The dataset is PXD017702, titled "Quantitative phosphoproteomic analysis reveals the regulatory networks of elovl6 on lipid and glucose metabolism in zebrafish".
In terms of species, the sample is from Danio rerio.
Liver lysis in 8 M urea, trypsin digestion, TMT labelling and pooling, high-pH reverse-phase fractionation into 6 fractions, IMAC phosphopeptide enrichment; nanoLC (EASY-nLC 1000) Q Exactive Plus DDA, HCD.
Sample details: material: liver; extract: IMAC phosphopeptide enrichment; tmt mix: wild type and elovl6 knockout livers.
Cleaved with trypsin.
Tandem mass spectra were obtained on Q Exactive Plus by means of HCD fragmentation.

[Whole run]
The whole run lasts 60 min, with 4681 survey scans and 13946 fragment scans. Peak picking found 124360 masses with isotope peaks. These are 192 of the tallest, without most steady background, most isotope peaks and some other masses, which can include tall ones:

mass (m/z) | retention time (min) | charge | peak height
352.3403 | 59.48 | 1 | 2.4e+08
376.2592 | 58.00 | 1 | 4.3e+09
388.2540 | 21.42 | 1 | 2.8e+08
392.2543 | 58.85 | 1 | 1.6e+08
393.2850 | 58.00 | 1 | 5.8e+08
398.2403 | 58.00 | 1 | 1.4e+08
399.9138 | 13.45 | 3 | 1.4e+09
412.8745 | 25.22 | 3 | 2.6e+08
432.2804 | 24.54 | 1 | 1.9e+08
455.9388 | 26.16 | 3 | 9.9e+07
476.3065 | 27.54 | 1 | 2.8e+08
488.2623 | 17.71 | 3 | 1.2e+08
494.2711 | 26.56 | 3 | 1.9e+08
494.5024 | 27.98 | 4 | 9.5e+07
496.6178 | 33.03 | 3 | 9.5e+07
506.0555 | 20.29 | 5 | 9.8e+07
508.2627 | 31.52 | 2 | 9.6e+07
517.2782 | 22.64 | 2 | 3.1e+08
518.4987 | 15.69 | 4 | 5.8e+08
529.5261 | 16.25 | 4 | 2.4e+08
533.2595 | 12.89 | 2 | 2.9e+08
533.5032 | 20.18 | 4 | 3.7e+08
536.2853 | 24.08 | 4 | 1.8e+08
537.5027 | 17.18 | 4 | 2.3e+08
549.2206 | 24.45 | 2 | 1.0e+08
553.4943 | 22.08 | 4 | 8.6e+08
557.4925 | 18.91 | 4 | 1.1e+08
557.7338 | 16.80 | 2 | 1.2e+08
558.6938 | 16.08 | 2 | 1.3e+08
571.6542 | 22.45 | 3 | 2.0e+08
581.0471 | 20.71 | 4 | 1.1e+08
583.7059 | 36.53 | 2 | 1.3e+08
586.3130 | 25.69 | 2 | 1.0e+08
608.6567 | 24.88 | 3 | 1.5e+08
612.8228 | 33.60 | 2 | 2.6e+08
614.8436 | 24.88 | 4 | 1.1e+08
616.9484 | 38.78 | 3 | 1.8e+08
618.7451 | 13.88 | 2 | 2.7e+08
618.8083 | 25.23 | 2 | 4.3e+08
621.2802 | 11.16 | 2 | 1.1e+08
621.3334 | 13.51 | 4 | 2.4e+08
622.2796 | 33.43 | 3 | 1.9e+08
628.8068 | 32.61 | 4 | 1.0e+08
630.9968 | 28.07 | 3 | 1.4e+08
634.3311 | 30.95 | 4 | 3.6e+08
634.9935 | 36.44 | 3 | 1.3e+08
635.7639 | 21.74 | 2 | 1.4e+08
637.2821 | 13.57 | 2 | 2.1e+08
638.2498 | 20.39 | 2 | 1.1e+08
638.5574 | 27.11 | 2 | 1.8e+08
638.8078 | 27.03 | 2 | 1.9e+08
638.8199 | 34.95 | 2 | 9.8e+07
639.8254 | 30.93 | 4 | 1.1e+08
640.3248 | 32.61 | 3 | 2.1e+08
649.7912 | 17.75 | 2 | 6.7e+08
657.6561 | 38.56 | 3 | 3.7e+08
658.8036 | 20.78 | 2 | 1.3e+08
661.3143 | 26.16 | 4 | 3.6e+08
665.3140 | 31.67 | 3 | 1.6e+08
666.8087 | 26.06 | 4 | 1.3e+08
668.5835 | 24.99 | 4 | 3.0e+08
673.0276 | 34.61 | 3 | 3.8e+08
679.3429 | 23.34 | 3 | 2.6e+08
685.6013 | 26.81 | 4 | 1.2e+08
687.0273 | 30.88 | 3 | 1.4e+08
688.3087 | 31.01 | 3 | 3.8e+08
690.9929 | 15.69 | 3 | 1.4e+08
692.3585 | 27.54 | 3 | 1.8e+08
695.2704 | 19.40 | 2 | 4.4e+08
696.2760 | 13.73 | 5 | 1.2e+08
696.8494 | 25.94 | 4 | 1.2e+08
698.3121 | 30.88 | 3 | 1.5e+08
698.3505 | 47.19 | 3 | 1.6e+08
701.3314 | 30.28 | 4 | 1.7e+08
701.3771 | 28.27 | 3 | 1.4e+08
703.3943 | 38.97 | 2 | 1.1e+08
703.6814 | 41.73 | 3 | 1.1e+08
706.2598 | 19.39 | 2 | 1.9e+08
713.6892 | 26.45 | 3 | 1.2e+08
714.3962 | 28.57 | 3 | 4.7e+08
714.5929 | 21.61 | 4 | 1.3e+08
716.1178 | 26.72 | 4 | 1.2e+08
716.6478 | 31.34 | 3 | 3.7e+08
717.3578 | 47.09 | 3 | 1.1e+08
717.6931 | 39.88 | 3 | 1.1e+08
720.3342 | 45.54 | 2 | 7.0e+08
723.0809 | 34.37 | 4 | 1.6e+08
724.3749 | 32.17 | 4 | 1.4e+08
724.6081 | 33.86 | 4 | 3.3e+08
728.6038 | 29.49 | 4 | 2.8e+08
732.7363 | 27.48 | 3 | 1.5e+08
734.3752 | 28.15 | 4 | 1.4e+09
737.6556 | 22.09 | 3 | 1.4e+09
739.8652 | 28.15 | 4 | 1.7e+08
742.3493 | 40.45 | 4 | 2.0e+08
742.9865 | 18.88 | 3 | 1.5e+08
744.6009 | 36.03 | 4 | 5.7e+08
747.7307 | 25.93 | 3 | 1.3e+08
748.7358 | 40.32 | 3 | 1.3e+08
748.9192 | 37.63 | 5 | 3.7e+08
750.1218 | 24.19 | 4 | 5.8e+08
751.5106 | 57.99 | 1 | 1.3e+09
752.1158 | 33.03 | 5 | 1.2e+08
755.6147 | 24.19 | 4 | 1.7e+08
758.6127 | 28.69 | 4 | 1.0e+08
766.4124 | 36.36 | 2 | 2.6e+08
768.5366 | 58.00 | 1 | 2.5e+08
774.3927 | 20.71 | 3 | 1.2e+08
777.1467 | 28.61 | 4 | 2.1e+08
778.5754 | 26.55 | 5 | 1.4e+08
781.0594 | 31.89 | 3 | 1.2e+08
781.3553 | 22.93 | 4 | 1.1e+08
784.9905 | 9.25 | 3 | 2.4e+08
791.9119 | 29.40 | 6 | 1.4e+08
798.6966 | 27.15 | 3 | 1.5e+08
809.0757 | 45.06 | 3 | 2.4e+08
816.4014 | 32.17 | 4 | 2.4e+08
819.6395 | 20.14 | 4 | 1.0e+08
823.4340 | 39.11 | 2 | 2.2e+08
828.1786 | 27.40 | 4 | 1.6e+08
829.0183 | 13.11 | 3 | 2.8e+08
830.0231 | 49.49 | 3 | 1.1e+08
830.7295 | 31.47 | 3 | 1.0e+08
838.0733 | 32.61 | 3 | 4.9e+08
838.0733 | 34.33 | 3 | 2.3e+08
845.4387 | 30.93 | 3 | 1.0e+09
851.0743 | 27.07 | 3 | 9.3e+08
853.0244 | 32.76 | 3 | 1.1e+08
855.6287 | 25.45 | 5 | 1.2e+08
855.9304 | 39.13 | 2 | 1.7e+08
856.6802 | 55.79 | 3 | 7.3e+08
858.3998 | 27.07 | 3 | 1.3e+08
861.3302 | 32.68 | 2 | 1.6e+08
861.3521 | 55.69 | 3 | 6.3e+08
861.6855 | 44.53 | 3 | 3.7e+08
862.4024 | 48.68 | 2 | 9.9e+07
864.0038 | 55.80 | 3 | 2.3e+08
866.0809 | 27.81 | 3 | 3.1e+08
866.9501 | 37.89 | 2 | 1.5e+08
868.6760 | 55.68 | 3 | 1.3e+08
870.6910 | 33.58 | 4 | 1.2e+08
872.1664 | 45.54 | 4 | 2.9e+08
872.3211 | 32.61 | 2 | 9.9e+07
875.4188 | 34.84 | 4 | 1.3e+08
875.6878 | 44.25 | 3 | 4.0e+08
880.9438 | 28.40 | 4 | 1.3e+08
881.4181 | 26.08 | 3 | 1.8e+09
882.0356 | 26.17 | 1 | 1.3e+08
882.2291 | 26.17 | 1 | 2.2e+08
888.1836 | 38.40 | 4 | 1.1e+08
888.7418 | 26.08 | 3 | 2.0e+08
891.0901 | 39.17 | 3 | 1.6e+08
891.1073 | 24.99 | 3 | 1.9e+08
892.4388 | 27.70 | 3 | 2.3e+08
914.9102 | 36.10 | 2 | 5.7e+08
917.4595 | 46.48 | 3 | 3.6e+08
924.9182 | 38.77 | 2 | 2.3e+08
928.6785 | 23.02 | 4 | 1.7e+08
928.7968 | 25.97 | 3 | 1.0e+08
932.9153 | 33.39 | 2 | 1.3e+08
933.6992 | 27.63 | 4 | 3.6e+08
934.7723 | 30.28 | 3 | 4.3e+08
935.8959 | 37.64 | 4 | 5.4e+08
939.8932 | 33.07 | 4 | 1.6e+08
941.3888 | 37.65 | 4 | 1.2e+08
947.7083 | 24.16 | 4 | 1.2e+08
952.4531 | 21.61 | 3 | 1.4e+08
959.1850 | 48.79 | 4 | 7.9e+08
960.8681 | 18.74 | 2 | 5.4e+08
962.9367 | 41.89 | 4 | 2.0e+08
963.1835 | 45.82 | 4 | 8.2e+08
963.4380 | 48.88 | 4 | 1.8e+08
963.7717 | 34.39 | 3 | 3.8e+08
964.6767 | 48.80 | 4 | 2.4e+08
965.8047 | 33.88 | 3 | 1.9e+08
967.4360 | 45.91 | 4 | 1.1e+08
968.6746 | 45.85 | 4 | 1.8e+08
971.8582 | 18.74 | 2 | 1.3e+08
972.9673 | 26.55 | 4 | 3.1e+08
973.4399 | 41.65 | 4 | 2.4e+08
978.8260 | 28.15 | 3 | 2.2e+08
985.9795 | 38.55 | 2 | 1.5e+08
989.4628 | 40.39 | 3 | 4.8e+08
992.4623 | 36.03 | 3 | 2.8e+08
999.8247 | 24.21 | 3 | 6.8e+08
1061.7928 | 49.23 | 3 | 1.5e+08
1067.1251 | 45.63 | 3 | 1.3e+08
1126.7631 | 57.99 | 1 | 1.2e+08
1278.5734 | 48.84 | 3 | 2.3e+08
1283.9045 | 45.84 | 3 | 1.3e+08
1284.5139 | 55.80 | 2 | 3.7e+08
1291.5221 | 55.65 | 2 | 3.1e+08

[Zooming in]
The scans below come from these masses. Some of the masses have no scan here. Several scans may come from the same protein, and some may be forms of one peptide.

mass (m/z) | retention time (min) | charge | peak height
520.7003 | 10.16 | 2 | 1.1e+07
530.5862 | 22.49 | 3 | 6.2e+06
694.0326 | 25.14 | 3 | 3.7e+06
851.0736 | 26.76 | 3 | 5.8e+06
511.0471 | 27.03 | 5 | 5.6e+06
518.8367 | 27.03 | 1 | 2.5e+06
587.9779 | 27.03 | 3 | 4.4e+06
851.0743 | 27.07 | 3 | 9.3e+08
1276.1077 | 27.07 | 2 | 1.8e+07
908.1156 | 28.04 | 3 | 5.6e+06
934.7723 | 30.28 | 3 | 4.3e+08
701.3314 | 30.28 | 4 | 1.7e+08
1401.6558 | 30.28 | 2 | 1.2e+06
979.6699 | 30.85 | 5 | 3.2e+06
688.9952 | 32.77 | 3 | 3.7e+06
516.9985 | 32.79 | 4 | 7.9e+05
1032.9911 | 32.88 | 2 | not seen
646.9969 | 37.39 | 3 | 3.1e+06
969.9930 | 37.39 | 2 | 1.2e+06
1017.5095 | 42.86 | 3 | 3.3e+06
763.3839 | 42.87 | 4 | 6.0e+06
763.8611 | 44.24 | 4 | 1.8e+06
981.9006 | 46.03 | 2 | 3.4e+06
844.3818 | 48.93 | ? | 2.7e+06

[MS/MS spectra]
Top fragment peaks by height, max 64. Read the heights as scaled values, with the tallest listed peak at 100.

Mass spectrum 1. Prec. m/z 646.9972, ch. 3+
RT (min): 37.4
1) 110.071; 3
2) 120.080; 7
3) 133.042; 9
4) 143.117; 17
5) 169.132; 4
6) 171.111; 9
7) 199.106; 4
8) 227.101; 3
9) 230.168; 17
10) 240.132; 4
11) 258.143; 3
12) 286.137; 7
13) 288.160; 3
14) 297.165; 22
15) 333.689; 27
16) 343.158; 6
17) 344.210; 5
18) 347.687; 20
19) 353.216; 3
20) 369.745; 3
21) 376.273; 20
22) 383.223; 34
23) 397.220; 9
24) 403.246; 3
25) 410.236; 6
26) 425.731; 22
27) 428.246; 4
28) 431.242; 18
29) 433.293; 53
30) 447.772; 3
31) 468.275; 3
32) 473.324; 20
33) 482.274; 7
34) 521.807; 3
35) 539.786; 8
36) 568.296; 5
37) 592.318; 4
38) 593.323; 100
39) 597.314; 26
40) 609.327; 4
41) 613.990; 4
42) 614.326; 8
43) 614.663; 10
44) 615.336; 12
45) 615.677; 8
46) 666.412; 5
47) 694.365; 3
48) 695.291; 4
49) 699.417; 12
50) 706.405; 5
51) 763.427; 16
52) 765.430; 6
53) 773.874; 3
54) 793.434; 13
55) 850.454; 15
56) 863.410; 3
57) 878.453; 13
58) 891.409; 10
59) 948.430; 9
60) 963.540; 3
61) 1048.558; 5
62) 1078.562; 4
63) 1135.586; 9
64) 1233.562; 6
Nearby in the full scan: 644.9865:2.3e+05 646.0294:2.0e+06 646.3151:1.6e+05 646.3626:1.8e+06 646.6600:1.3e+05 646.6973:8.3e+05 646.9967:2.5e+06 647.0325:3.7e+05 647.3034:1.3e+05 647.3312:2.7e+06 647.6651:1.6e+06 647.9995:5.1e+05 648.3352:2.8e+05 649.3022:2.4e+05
Interpreted peaks: {"376.273": "y(1)", "433.293": "y(2)", "593.323": "y(3)", "297.165": "y(3)^2+", "706.405": "y(4)", "763.427": "y(5)", "878.453": "y(6)", "1048.558": "y(8)", "344.210": "b(1)", "431.242": "b(2)", "695.291": "b(4)", "891.409": "b(6)", "948.430": "b(7)", "1233.562": "b(10)", "597.314": "b(4)-H3PO4", "694.365": "b(5)-H3PO4", "793.434": "b(6)-H3PO4", "850.454": "b(7)-H3PO4", "963.540": "b(8)-H3PO4", "1078.562": "b(9)-H3PO4", "1135.586": "b(10)-H3PO4", "403.246": "a(2)", "863.410": "a(6)", "614.326": "parent-H3PO4^3+", "143.117": "int. GL-CO", "171.111": "int. GL", "286.137": "int. GLD", "343.158": "int. GLDG", "133.042": "imm(C(cam))", "230.168": "whole tag", "614.663": "parent-H3PO4^3+ isotope"}
Match: (tmt)-NSPS(ph)PVGLDGIC(cam)GK(tmt)
Confidence in the match: 95%

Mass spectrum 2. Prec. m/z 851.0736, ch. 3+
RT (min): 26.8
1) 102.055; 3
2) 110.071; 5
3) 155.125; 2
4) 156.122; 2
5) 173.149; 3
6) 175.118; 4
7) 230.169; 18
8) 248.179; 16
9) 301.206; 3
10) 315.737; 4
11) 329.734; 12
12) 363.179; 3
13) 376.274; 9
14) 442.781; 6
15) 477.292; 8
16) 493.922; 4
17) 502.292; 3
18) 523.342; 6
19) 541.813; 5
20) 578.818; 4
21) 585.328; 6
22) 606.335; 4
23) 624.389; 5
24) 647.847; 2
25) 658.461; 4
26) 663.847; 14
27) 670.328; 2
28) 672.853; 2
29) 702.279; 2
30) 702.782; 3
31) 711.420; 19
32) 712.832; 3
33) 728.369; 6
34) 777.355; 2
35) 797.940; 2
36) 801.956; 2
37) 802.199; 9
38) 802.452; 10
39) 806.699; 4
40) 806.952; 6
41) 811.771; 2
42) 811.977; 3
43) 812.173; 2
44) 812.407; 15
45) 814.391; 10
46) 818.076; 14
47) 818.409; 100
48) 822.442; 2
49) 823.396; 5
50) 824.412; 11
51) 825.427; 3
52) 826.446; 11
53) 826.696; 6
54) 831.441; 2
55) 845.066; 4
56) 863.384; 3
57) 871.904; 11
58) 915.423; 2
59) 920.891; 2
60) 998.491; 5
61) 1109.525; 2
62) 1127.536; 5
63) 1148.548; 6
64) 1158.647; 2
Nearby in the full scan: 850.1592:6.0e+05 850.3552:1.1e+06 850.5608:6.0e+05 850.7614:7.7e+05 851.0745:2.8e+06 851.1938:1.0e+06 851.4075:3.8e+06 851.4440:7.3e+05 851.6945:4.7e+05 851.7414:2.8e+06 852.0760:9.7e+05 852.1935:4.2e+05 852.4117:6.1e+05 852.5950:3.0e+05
Interpreted peaks: {"376.274": "y(1)", "523.342": "y(2)", "624.389": "y(3)", "711.420": "y(4)", "826.446": "y(5)", "998.491": "y(7)", "1127.536": "y(8)", "301.206": "b(1)", "658.461": "b(2)", "329.734": "b(2)^2+", "442.781": "b(4)^2+", "712.832": "b(8)^2+", "777.355": "b(9)^2+", "863.384": "b(11)^2+", "920.891": "b(12)^2+", "1109.525": "y(8)-H2O", "477.292": "b(5)-H3PO4^2+", "541.813": "b(6)-H3PO4^2+", "606.335": "b(7)-H3PO4^2+", "663.847": "b(8)-H3PO4^2+", "728.369": "b(9)-H3PO4^2+", "814.391": "b(11)-H3PO4^2+", "871.904": "b(12)-H3PO4^2+", "915.423": "b(13)-H3PO4^2+", "818.409": "parent-H3PO4^3+", "845.066": "parent-H2O^3+", "102.055": "imm(E)", "230.169": "whole tag"}
Match: (tmt)-AK(tmt)PES(ph)EEDEGDDSTFK(tmt)
Confidence in the match: 99%

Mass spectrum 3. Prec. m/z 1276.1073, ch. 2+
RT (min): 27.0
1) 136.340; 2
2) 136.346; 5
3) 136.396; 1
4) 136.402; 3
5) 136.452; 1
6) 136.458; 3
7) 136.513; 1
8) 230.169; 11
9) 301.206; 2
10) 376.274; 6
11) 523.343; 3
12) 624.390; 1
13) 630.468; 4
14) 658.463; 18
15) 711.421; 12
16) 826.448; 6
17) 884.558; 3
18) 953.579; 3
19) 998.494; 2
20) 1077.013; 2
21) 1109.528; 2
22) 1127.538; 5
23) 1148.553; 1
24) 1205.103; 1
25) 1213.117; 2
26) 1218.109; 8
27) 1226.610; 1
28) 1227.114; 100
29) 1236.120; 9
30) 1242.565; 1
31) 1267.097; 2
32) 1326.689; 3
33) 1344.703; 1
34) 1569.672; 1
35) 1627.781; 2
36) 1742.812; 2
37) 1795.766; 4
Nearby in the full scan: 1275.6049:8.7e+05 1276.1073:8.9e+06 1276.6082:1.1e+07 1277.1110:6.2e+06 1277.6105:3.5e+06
The same neutral mass as scan 2, at another charge and at about the same time. Shared peaks include scan 2's b(2), y(1), y(2), y(3), y(4), y(5), y(7) and y(8).
Interpreted peaks: {"376.274": "y(1)", "523.343": "y(2)", "624.390": "y(3)", "711.421": "y(4)", "826.448": "y(5)", "998.494": "y(7)", "1127.538": "y(8)", "1242.565": "y(9)", "301.206": "b(1)", "658.463": "b(2)", "884.558": "b(4)", "1109.528": "y(8)-H2O", "1569.672": "y(12)-H3PO4", "1795.766": "y(14)-H3PO4", "1077.013": "y(15)-H3PO4^2+", "953.579": "b(5)-H3PO4", "1326.689": "b(8)-H3PO4", "1627.781": "b(11)-H3PO4", "1742.812": "b(12)-H3PO4", "630.468": "a(2)", "1227.114": "parent-H3PO4^2+", "1267.097": "parent-H2O^2+", "230.169": "whole tag"}
Match: (tmt)-AK(tmt)PES(ph)EEDEGDDSTFK(tmt)
Confidence in the match: 99%

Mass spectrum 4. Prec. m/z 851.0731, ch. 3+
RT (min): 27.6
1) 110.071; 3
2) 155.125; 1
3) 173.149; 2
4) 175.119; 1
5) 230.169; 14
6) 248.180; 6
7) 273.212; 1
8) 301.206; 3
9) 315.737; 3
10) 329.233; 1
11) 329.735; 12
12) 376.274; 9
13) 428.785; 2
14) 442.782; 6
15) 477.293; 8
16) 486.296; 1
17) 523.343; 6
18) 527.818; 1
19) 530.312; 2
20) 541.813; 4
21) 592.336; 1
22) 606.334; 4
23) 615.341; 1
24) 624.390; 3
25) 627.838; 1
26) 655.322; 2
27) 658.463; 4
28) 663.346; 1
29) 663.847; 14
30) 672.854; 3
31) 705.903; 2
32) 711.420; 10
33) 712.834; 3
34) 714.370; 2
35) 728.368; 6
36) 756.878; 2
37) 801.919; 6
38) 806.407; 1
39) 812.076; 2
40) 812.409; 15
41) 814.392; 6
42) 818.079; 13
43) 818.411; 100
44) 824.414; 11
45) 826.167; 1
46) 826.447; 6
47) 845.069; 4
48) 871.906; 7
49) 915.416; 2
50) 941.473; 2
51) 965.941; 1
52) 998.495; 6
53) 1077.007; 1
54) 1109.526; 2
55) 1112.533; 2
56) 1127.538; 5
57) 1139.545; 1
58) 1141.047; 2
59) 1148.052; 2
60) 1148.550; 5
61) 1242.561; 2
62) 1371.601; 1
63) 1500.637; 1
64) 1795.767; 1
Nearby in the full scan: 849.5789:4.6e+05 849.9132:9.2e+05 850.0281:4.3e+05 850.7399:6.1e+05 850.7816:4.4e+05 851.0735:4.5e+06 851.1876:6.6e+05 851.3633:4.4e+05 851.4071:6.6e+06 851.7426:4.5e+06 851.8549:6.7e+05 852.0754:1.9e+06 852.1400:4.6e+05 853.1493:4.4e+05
Same precursor as scan 2. Recurring here: scan 2's b(8)^2+, y(1), y(2), y(3), y(4), y(5), y(7) and y(8).
Interpreted peaks: {"376.274": "y(1)", "523.343": "y(2)", "624.390": "y(3)", "711.420": "y(4)", "826.447": "y(5)", "941.473": "y(6)", "998.495": "y(7)", "1127.538": "y(8)", "1242.561": "y(9)", "1371.601": "y(10)", "1500.637": "y(11)", "301.206": "b(1)", "658.463": "b(2)", "329.735": "b(2)^2+", "442.782": "b(4)^2+", "655.322": "b(7)^2+", "712.834": "b(8)^2+", "1109.526": "y(8)-H2O", "1795.767": "y(14)-H3PO4", "1077.007": "y(15)-H3PO4^2+", "477.293": "b(5)-H3PO4^2+", "541.813": "b(6)-H3PO4^2+", "606.334": "b(7)-H3PO4^2+", "663.847": "b(8)-H3PO4^2+", "728.368": "b(9)-H3PO4^2+", "756.878": "b(10)-H3PO4^2+", "814.392": "b(11)-H3PO4^2+", "871.906": "b(12)-H3PO4^2+", "915.416": "b(13)-H3PO4^2+", "965.941": "b(14)-H3PO4^2+", "273.212": "a(1)", "818.411": "parent-H3PO4^3+", "845.069": "parent-H2O^3+", "230.169": "whole tag"}
Match: (tmt)-AK(tmt)PES(ph)EEDEGDDSTFK(tmt)
Confidence in the match: 99%

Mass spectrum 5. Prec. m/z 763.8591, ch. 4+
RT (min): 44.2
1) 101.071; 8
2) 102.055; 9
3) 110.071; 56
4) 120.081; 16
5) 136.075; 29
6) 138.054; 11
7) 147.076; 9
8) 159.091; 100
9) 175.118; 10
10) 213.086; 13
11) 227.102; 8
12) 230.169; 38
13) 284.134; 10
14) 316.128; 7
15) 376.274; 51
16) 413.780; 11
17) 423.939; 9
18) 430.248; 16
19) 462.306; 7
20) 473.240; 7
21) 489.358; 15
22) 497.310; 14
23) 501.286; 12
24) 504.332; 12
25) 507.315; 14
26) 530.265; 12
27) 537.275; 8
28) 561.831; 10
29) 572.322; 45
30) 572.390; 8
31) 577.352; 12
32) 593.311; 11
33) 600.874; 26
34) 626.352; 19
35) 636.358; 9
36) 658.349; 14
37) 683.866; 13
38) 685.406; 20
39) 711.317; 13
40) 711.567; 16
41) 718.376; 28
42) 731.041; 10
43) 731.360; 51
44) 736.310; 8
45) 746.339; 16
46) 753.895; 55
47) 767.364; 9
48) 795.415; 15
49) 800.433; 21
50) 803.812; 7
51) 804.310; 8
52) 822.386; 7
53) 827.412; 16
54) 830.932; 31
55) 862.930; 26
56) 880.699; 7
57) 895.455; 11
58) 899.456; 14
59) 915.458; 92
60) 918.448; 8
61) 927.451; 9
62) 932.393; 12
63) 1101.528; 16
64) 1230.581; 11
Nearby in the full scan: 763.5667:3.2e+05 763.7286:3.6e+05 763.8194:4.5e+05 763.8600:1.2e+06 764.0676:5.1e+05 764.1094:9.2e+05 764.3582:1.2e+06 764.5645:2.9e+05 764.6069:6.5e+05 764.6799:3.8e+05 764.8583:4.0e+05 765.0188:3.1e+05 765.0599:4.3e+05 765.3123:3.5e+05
Interpreted peaks: {"376.274": "y(1)", "507.315": "y(2)", "636.358": "y(3)", "497.310": "y(4)^2+", "561.831": "y(5)^2+", "626.352": "y(6)^2+", "683.866": "y(7)^2+", "767.364": "y(8)^2+", "430.248": "b(2)", "501.286": "b(3)", "572.322": "b(4)", "685.406": "b(5)", "800.433": "b(6)", "915.458": "b(7)", "1101.528": "b(8)", "1230.581": "b(9)", "718.376": "y(8)-H3PO4^2+", "753.895": "y(9)-H3PO4^2+", "827.412": "y(10)-H3PO4^2+", "862.930": "y(11)-H3PO4^2+", "927.451": "y(12)-H3PO4^2+", "316.128": "int. WE", "102.055": "imm(E)", "159.091": "imm(W)", "230.169": "whole tag"}
Match: (tmt)-AEAALDDWEAM(ox)AS(ph)DEEK(tmt)EMK(tmt)
Confidence in the match: 99%

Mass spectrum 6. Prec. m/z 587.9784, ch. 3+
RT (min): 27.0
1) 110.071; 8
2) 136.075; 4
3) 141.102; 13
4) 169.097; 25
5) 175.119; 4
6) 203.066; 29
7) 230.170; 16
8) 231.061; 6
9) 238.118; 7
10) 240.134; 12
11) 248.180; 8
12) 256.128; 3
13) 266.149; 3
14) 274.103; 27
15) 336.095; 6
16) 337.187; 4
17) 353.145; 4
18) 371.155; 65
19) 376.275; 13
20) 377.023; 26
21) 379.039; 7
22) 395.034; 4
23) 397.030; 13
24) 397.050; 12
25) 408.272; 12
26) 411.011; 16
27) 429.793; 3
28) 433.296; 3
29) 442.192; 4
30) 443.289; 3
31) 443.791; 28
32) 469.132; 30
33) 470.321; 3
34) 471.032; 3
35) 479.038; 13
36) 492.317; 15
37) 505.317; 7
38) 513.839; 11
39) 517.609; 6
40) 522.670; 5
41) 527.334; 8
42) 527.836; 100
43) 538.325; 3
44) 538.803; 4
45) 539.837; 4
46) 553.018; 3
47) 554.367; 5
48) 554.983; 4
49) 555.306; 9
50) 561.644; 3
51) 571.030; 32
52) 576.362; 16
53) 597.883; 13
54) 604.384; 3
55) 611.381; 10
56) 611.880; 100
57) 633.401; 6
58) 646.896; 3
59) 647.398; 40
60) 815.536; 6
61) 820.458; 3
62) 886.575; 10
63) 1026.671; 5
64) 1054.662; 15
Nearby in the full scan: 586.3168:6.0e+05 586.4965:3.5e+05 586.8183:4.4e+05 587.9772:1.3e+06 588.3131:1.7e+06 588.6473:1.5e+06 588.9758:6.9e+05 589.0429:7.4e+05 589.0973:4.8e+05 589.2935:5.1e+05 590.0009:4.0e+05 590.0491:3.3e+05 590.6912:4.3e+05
Interpreted peaks: {"469.132": "y(4)", "815.536": "b(3)", "408.272": "b(3)^2+", "886.575": "b(4)", "443.791": "b(4)^2+", "492.317": "b(5)^2+", "1054.662": "b(6)", "527.836": "b(6)^2+", "576.362": "b(7)^2+", "611.880": "b(8)^2+", "647.398": "b(9)^2+", "203.066": "y(2)-H3PO4", "274.103": "y(3)-H3PO4", "371.155": "y(4)-H3PO4", "442.192": "y(5)-H3PO4", "1026.671": "a(6)", "141.102": "int. AP-CO", "169.097": "int. AP", "240.134": "int. APA", "266.149": "int. PAP", "336.095": "int. PAS(ph)", "337.187": "int. APAP", "230.170": "whole tag"}
Match: (tmt)-K(tmt)VEAPAPAAPAS(ph)D
Confidence in the match: 99%

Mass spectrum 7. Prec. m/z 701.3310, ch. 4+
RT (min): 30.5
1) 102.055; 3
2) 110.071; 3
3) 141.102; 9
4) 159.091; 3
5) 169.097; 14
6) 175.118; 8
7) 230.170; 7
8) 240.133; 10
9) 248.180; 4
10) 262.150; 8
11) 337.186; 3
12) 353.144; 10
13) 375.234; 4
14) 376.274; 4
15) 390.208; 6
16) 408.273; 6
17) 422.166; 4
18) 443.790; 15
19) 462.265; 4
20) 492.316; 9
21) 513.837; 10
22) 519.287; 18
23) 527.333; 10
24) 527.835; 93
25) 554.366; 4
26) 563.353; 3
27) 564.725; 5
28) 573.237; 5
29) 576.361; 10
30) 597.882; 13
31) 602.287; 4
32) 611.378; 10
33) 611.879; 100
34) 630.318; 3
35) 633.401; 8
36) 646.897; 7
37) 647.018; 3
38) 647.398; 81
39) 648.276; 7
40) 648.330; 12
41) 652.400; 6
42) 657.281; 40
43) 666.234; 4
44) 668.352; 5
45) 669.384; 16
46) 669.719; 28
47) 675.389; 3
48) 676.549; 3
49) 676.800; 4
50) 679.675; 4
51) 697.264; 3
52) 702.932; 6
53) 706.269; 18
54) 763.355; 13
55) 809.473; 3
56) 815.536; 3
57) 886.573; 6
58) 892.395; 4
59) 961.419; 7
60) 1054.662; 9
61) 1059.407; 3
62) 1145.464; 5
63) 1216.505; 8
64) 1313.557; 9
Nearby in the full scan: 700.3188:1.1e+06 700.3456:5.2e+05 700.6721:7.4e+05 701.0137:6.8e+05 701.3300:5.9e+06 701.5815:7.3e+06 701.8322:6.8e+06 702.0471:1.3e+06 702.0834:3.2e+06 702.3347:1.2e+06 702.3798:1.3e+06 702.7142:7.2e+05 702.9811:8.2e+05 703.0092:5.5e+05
Compared with scan 6, the neutral mass is about 1040.38 Da heavier. Shared peaks include that scan's b(4), b(4)^2+, b(5)^2+, b(6), b(6)^2+, b(7)^2+, b(8)^2+ and b(9)^2+.
Interpreted peaks: {"175.118": "y(1)", "262.150": "y(2)", "375.234": "y(3)", "462.265": "y(4)", "519.287": "y(5)", "648.330": "y(6)", "763.355": "y(7)", "892.395": "y(8)", "815.536": "b(3)", "408.273": "b(3)^2+", "886.573": "b(4)", "443.790": "b(4)^2+", "492.316": "b(5)^2+", "1054.662": "b(6)", "527.835": "b(6)^2+", "576.361": "b(7)^2+", "611.879": "b(8)^2+", "647.398": "b(9)^2+", "630.318": "y(6)-H2O", "961.419": "y(9)-H3PO4", "706.269": "y(13)-H3PO4^2+", "141.102": "int. AP-CO", "169.097": "int. AP", "240.133": "int. APA", "337.186": "int. APAP", "102.055": "imm(E)", "230.170": "whole tag"}
Match: (tmt)-K(tmt)VEAPAPAAPAS(ph)DS(ph)EDEGSLSR
Confidence in the match: 99%

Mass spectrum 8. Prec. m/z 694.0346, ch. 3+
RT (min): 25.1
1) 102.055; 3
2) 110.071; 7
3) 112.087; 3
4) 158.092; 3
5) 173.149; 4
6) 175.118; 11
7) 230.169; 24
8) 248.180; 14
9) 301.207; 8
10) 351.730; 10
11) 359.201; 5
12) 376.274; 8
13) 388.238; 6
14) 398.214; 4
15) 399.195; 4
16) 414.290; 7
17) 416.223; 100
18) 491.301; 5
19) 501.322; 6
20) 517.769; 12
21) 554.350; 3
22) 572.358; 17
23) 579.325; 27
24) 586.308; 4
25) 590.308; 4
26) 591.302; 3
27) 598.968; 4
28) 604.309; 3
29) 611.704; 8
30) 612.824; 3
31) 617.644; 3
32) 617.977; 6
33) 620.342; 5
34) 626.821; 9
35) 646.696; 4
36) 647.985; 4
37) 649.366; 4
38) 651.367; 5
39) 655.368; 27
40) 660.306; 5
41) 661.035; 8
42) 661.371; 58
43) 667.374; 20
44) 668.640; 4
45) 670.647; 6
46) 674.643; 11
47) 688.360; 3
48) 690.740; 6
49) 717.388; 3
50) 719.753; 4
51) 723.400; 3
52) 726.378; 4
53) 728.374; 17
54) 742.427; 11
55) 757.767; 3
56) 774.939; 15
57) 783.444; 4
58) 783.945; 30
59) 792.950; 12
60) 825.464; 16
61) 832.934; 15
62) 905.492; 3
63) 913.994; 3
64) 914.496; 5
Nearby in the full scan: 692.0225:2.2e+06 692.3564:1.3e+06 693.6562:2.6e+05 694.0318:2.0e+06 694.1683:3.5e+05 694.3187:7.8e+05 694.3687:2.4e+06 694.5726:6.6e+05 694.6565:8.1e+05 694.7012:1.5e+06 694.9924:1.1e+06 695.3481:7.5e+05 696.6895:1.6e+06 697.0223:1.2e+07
Interpreted peaks: {"175.118": "y(1)", "416.223": "y(4)", "579.325": "y(9)^2+", "301.207": "b(1)", "414.290": "b(2)", "501.322": "b(3)", "572.358": "b(4)", "832.934": "b(12)^2+", "158.092": "y(1)-NH3", "398.214": "y(4)-H2O", "399.195": "y(4)-NH3", "554.350": "b(4)-H2O", "825.464": "b(7)-H3PO4", "783.945": "b(12)-H3PO4^2+", "661.371": "parent-H3PO4^3+", "688.360": "parent-NH3^3+", "742.427": "int. PTK(tmt)AD", "112.087": "imm(R-NH3)", "230.169": "whole tag"}
Match: (tmt)-ALSAPSS(ph)PTK(tmt)ADPSGR
Confidence in the match: 65%
Other candidates: (tmt)-ALSAPS(ph)SPTK(tmt)ADPSGR (20%)

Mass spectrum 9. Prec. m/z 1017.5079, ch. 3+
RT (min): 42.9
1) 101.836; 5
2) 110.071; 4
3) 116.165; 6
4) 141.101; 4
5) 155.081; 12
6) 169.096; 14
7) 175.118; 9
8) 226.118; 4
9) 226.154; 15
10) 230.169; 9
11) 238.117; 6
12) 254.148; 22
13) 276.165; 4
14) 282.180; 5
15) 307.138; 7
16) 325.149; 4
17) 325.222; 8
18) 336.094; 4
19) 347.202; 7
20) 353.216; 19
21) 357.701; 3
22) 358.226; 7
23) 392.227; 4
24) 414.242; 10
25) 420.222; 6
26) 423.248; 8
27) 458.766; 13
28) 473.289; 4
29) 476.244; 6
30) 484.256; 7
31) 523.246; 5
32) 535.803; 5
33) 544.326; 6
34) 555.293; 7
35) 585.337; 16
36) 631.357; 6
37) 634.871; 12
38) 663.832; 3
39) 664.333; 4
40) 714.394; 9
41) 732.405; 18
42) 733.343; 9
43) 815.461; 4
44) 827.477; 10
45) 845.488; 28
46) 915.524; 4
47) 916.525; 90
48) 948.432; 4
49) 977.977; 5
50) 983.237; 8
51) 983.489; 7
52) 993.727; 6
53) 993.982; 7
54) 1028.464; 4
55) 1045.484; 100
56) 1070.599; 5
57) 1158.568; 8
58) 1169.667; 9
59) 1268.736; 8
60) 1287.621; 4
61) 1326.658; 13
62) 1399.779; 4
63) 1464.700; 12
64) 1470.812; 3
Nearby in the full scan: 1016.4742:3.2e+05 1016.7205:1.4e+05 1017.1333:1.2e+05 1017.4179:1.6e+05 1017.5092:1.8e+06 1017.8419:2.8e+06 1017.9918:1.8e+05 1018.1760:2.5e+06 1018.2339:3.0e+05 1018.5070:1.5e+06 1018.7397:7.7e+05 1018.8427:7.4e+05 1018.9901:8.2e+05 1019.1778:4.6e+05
Interpreted peaks: {"175.118": "y(1)", "276.165": "y(2)", "347.202": "y(3)", "476.244": "y(4)", "733.343": "y(7)", "948.432": "y(9)", "1045.484": "y(10)", "523.246": "y(10)^2+", "1158.568": "y(11)", "1326.658": "y(13)", "663.832": "y(13)^2+", "473.289": "b(3)", "544.326": "b(4)", "631.357": "b(5)", "732.405": "b(6)", "845.488": "b(7)", "916.525": "b(8)", "1070.599": "b(10)", "1169.667": "b(11)", "1268.736": "b(12)", "1399.779": "b(13)", "1470.812": "b(14)", "1028.464": "y(10)-NH3", "714.394": "b(6)-H2O", "827.477": "b(7)-H2O", "141.101": "int. AP-CO", "155.081": "int. PG", "169.096": "int. AP", "226.118": "int. APG", "254.148": "int. PGV", "282.180": "int. IAP", "336.094": "int. S(ph)PA", "353.216": "int. PGVV", "484.256": "int. PGVVM", "555.293": "int. PGVVMA", "230.169": "whole tag", "664.333": "y(13)^2+ isotope"}
Match: (tmt)-TAAASTIAPGVVMASS(ph)PALPSQGAEEATR
Confidence in the match: 85%
Other candidates: (tmt)-TAAASTIAPGVVMAS(ph)SPALPSQGAEEATR (15%)

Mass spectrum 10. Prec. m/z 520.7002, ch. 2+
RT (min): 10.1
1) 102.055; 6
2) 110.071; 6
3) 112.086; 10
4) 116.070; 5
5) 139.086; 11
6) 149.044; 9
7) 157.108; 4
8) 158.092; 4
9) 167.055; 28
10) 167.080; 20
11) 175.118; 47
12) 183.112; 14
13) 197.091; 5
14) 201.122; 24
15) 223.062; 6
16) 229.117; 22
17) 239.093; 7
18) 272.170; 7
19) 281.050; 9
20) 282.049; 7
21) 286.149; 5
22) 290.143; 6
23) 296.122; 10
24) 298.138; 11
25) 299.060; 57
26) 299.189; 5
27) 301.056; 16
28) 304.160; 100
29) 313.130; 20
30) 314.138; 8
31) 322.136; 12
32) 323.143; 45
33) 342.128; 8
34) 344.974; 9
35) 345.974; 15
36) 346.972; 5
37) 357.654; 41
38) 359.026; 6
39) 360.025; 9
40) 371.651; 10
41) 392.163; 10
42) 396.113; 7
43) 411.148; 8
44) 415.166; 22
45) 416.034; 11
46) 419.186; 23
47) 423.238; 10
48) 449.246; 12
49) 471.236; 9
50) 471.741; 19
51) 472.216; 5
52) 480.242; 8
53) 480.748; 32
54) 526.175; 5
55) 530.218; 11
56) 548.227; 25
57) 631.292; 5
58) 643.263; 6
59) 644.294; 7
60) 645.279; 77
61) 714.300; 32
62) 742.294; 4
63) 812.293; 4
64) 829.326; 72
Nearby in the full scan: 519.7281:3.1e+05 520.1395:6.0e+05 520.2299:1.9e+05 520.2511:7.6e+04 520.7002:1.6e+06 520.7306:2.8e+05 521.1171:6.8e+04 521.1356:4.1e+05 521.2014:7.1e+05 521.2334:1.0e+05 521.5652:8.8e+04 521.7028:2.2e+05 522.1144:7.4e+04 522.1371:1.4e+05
Interpreted peaks: no ion series assigned
Match: none found

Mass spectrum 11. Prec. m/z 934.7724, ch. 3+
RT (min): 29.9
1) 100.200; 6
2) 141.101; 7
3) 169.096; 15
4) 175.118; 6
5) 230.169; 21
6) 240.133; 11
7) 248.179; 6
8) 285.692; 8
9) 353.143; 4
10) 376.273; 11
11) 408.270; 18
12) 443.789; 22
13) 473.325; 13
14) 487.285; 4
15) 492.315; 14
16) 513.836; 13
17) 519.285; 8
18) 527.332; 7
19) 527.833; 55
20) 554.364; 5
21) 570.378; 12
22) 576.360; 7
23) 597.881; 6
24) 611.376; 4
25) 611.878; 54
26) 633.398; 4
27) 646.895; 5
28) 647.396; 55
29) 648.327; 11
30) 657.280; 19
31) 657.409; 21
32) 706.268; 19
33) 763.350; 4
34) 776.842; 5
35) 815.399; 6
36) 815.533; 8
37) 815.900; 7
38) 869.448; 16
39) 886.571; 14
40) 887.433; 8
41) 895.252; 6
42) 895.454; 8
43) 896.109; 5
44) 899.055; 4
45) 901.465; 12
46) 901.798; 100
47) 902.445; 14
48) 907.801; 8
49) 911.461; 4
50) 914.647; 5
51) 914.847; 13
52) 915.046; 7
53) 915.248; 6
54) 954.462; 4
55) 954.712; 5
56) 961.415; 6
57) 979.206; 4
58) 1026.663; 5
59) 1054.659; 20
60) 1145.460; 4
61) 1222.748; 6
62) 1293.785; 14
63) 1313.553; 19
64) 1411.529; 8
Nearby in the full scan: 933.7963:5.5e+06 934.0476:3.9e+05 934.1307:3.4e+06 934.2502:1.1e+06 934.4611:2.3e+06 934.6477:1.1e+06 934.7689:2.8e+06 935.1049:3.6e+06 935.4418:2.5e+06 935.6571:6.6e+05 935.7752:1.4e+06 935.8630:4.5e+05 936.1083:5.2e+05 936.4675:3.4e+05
The same neutral mass as scan 7, in a different charge state. Recurring here: that scan's b(6)^2+, b(7)^2+, b(8)^2+, b(9)^2+, y(1), y(5), y(6) and y(7).
Interpreted peaks: {"175.118": "y(1)", "519.285": "y(5)", "648.327": "y(6)", "763.350": "y(7)", "815.533": "b(3)", "408.270": "b(3)^2+", "886.571": "b(4)", "443.789": "b(4)^2+", "492.315": "b(5)^2+", "1054.659": "b(6)", "527.833": "b(6)^2+", "576.360": "b(7)^2+", "1222.748": "b(8)", "611.878": "b(8)^2+", "1293.785": "b(9)", "647.396": "b(9)^2+", "961.415": "y(9)-H3PO4", "1411.529": "y(13)-H3PO4", "706.268": "y(13)-H3PO4^2+", "1026.663": "a(6)", "141.101": "int. AP-CO", "169.096": "int. AP", "240.133": "int. APA", "230.169": "whole tag"}
Match: (tmt)-K(tmt)VEAPAPAAPAS(ph)DS(ph)EDEGSLSR
Confidence in the match: 99%

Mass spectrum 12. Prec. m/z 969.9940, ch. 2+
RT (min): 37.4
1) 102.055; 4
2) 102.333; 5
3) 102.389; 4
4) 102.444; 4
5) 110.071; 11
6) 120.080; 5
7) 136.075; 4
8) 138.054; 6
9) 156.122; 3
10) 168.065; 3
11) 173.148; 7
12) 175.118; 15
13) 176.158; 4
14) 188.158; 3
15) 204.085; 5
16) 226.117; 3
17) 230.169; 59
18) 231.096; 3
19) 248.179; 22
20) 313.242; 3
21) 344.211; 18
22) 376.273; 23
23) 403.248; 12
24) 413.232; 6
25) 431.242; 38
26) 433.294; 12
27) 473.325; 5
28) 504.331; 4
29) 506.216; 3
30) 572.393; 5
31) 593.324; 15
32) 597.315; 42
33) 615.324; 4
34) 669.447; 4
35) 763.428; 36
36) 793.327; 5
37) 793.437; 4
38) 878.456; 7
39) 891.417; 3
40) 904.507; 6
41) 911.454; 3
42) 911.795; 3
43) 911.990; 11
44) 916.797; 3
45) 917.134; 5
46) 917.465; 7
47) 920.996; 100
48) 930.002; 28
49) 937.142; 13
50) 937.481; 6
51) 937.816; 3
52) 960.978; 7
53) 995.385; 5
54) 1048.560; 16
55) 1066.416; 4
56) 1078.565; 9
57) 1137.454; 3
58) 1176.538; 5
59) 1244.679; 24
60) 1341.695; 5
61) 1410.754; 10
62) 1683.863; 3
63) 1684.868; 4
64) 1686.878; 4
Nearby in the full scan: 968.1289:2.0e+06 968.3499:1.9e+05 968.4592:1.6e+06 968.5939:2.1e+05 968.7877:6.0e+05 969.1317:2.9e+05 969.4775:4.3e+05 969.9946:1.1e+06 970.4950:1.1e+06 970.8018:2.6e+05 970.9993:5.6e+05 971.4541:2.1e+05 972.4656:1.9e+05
The same neutral mass as scan 1, in a different charge state and at about the same time. The peaks in common include scan 1's b(2), b(6), y(1), y(2), y(3), y(5), y(6) and y(8).
Interpreted peaks: {"376.273": "y(1)", "433.294": "y(2)", "593.324": "y(3)", "763.428": "y(5)", "878.456": "y(6)", "1048.560": "y(8)", "1244.679": "y(10)", "344.211": "b(1)", "431.242": "b(2)", "891.417": "b(6)", "1176.538": "b(9)", "1410.754": "y(12)-H3PO4", "413.232": "b(2)-H2O", "597.315": "b(4)-H3PO4", "793.437": "b(6)-H3PO4", "1078.565": "b(9)-H3PO4", "403.248": "a(2)", "920.996": "parent-H3PO4^2+", "960.978": "parent-H2O^2+", "230.169": "whole tag"}
Match: (tmt)-NSPS(ph)PVGLDGIC(cam)GK(tmt)
Confidence in the match: 99%

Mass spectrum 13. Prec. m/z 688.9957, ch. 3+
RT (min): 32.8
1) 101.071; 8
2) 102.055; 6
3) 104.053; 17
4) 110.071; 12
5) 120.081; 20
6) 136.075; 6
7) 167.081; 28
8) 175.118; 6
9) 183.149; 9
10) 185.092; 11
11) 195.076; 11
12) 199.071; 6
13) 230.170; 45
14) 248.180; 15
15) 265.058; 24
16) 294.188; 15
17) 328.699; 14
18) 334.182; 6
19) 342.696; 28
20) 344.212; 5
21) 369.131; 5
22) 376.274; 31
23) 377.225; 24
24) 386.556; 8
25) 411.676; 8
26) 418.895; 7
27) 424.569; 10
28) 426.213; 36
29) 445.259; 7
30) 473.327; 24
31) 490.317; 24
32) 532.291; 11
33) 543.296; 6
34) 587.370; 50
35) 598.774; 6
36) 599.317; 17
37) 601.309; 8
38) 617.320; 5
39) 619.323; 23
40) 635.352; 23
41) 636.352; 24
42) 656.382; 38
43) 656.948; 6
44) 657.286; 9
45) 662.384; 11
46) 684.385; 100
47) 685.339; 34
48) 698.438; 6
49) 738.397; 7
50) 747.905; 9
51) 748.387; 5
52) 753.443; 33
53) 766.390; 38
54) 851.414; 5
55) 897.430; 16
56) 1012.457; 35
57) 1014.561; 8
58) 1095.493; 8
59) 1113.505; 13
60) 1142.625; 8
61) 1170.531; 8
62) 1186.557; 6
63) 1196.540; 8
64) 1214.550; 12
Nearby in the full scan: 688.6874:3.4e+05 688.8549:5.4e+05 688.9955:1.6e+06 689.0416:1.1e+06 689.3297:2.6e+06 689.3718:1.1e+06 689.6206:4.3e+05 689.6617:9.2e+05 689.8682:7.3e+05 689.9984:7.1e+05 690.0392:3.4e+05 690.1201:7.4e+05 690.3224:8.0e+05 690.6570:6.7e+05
Interpreted peaks: {"376.274": "y(1)", "490.317": "y(2)", "587.370": "y(3)", "294.188": "y(3)^2+", "851.414": "y(5)", "426.213": "y(5)^2+", "344.212": "b(1)", "445.259": "b(2)", "532.291": "b(3)", "619.323": "b(4)", "766.390": "b(5)", "897.430": "b(6)", "1012.457": "b(7)", "1113.505": "b(8)", "1214.550": "b(9)", "328.699": "y(4)-H3PO4^2+", "753.443": "y(5)-H3PO4", "377.225": "y(5)-H3PO4^2+", "601.309": "b(4)-H2O", "748.387": "b(5)-H2O", "1095.493": "b(8)-H2O", "1196.540": "b(9)-H2O", "738.397": "a(5)", "1186.557": "a(9)", "265.058": "int. PS(ph)", "104.053": "imm(M)", "120.081": "imm(F)", "230.170": "whole tag"}
Match: (tmt)-NTSSFMDTTPS(ph)PNK(tmt)
Confidence in the match: 99%

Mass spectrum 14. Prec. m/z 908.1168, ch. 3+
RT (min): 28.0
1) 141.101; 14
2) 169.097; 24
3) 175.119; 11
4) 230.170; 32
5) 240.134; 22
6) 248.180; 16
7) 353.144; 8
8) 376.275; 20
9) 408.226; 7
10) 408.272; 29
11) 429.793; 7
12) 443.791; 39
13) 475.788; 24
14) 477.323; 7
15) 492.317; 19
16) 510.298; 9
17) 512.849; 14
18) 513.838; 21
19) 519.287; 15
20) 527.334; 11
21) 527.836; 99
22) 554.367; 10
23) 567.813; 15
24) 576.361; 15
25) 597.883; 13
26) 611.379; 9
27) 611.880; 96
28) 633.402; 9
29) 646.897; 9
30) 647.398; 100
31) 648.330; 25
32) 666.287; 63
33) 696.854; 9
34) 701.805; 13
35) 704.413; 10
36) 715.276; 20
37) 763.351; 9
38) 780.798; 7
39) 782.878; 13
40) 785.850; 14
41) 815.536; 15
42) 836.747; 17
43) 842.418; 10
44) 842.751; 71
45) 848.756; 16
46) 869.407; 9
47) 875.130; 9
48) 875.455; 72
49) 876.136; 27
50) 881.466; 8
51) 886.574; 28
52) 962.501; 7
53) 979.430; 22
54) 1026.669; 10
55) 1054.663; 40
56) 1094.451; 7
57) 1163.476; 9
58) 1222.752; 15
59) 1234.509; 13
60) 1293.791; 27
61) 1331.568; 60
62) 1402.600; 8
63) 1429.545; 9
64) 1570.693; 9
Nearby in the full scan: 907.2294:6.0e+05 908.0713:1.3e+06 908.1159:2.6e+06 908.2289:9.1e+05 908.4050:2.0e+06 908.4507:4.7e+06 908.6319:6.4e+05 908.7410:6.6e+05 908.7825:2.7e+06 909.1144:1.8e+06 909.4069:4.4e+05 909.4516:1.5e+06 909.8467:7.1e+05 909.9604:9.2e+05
Relative to scan 7, the neutral mass is about 79.97 Da lighter. Recurring here: that scan's b(6)^2+, b(7)^2+, b(8)^2+, b(9)^2+, y(1), y(5), y(6) and y(7).
Interpreted peaks: {"175.119": "y(1)", "519.287": "y(5)", "648.330": "y(6)", "763.351": "y(7)", "979.430": "y(9)", "1094.451": "y(10)", "1429.545": "y(13)", "715.276": "y(13)^2+", "815.536": "b(3)", "408.272": "b(3)^2+", "886.574": "b(4)", "443.791": "b(4)^2+", "492.317": "b(5)^2+", "1054.663": "b(6)", "527.836": "b(6)^2+", "576.361": "b(7)^2+", "1222.752": "b(8)", "611.880": "b(8)^2+", "1293.791": "b(9)", "647.398": "b(9)^2+", "1163.476": "y(11)-H3PO4", "1234.509": "y(12)-H3PO4", "1331.568": "y(13)-H3PO4", "666.287": "y(13)-H3PO4^2+", "1402.600": "y(14)-H3PO4", "701.805": "y(14)-H3PO4^2+", "1570.693": "y(16)-H3PO4", "785.850": "y(16)-H3PO4^2+", "1026.669": "a(6)", "875.455": "parent-H3PO4^3+", "141.101": "int. AP-CO", "169.097": "int. AP", "240.134": "int. APA", "408.226": "int. PAPAA", "230.170": "whole tag"}
Match: (tmt)-K(tmt)VEAPAPAAPAS(ph)DSEDEGSLSR
Confidence in the match: 99%

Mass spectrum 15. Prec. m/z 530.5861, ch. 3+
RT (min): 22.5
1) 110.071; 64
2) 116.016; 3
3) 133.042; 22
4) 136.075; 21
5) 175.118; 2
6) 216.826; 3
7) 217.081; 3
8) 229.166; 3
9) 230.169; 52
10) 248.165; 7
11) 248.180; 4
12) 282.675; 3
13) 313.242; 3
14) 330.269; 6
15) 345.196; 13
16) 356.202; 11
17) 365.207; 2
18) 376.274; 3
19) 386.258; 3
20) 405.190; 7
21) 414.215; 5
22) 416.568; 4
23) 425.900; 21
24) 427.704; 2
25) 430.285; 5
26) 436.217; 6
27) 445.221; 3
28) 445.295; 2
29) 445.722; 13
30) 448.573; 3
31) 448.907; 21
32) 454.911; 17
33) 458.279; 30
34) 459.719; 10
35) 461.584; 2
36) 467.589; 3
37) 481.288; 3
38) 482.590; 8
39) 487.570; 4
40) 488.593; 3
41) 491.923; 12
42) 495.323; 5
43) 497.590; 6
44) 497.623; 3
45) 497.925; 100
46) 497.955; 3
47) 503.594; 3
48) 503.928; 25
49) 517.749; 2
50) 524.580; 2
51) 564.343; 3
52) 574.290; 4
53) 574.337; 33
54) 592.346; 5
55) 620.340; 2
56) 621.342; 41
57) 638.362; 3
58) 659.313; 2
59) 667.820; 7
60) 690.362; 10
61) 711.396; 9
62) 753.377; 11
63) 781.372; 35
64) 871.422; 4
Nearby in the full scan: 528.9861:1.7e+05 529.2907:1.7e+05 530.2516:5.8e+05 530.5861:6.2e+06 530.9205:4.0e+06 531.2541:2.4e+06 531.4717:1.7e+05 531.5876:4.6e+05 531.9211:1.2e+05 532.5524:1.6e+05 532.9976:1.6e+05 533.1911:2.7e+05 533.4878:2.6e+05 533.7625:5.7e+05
Interpreted peaks: {"405.190": "y(4)^2+", "345.196": "b(1)", "458.279": "b(2)", "621.342": "b(3)", "781.372": "b(4)", "459.719": "b(5)^2+", "217.081": "y(2)-H3PO4", "574.337": "y(3)-H3PO4", "711.396": "y(4)-H3PO4", "356.202": "y(4)-H3PO4^2+", "871.422": "y(5)-H3PO4", "436.217": "y(5)-H3PO4^2+", "517.749": "y(6)-H3PO4^2+", "574.290": "y(7)-H3PO4^2+", "430.285": "a(2)", "753.377": "a(4)", "497.925": "parent-H3PO4^3+", "524.580": "parent-H2O^3+", "495.323": "int. HK(tmt)", "110.071": "imm(H)", "133.042": "imm(C(cam))", "136.075": "imm(Y)", "230.169": "whole tag"}
Match: (tmt)-DLYC(cam)HK(tmt)S(ph)E
Confidence in the match: 99%

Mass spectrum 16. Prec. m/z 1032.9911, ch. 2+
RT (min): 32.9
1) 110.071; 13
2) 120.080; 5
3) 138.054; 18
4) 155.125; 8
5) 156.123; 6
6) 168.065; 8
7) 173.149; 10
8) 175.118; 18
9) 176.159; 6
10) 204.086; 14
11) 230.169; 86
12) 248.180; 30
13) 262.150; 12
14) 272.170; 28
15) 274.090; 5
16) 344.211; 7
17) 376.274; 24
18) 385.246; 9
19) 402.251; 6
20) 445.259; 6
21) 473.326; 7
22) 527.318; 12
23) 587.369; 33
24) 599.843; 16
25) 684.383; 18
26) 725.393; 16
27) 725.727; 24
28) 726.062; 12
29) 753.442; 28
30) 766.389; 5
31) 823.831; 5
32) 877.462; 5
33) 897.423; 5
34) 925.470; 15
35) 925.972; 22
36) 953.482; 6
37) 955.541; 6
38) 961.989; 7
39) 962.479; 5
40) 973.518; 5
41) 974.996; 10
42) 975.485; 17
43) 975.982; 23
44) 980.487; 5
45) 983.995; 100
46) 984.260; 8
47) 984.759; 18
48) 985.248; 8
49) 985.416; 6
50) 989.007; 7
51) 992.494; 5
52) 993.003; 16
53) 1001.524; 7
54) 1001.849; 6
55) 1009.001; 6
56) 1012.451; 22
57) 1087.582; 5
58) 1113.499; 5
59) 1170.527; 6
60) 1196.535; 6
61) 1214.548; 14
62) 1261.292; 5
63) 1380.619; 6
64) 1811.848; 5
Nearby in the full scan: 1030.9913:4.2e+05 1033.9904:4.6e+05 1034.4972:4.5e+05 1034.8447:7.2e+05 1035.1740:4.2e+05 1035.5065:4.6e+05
Same neutral mass as scan 13, at another charge and at about the same time. Recurring here: that scan's b(2), b(5), b(6), b(7), b(8), b(9), y(1) and y(3).
Interpreted peaks: {"376.274": "y(1)", "587.369": "y(3)", "344.211": "b(1)", "445.259": "b(2)", "766.389": "b(5)", "897.423": "b(6)", "1012.451": "b(7)", "1113.499": "b(8)", "1214.548": "b(9)", "753.442": "y(5)-H3PO4", "955.541": "y(7)-H3PO4", "1196.535": "b(9)-H2O", "1380.619": "b(11)-H3PO4", "983.995": "parent-H3PO4^2+", "120.080": "imm(F)", "230.169": "whole tag"}
Match: (tmt)-NTSSFMDTTPS(ph)PNK(tmt)
Confidence in the match: 98%

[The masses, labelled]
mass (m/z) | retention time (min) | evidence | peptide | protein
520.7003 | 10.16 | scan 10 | unassigned | -
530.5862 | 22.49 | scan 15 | (tmt)-DLYC(cam)HK(tmt)S(ph)E | creb1a
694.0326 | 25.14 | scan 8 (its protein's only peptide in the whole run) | (tmt)-ALSAPSS(ph)PTK(tmt)ADPSGR (site uncertain) | mief1 (rests on one peptide)
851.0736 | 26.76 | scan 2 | (tmt)-AK(tmt)PES(ph)EEDEGDDSTFK(tmt) | eif5b
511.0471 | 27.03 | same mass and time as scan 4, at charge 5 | (tmt)-AK(tmt)PES(ph)EEDEGDDSTFK(tmt) | eif5b
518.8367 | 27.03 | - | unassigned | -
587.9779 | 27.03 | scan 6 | (tmt)-K(tmt)VEAPAPAAPAS(ph)D | eif5b
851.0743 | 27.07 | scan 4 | (tmt)-AK(tmt)PES(ph)EEDEGDDSTFK(tmt) | eif5b
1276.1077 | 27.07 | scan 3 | (tmt)-AK(tmt)PES(ph)EEDEGDDSTFK(tmt) | eif5b
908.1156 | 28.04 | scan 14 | (tmt)-K(tmt)VEAPAPAAPAS(ph)DSEDEGSLSR | eif5b
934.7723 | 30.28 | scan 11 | (tmt)-K(tmt)VEAPAPAAPAS(ph)DS(ph)EDEGSLSR | eif5b
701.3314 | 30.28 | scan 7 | (tmt)-K(tmt)VEAPAPAAPAS(ph)DS(ph)EDEGSLSR | eif5b
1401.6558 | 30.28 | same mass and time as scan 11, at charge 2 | (tmt)-K(tmt)VEAPAPAAPAS(ph)DS(ph)EDEGSLSR | eif5b
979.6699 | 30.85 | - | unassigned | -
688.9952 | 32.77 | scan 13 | (tmt)-NTSSFMDTTPS(ph)PNK(tmt) | pcf11
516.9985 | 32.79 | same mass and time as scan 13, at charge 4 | (tmt)-NTSSFMDTTPS(ph)PNK(tmt) | pcf11
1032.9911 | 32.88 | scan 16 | (tmt)-NTSSFMDTTPS(ph)PNK(tmt) | pcf11
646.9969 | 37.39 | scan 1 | (tmt)-NSPS(ph)PVGLDGIC(cam)GK(tmt) | pcf11
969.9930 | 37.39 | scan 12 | (tmt)-NSPS(ph)PVGLDGIC(cam)GK(tmt) | pcf11
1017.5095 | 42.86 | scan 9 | (tmt)-TAAASTIAPGVVMASS(ph)PALPSQGAEEATR (site uncertain) | creb1a
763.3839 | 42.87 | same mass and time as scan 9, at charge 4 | (tmt)-TAAASTIAPGVVMASS(ph)PALPSQGAEEATR (site uncertain) | creb1a
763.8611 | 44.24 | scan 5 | (tmt)-AEAALDDWEAM(ox)AS(ph)DEEK(tmt)EMK(tmt) | eif5b
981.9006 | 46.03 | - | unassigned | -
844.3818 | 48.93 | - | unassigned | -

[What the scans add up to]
- Scans 1, 12, 13 and 16: 2 peptides of Pre-mRNA cleavage complex 2 protein Pcf11 (pcf11, Q5U393). These scans cover residues 744-757 and 1387-1400 of its 1457 residues.
- Scans 2, 3, 4, 5, 6, 7, 11 and 14: 4 peptides of Eukaryotic translation initiation factor 5B (eif5b, A0A8M1QHW9). These scans cover residues 129-150, 203-218 and 475-494 of its 1199 residues.
- Scans 9 and 15: 2 peptides of Creb1 protein (creb1a, Q803K8). These scans cover residues 233-261 and 311-318 of its 318 residues.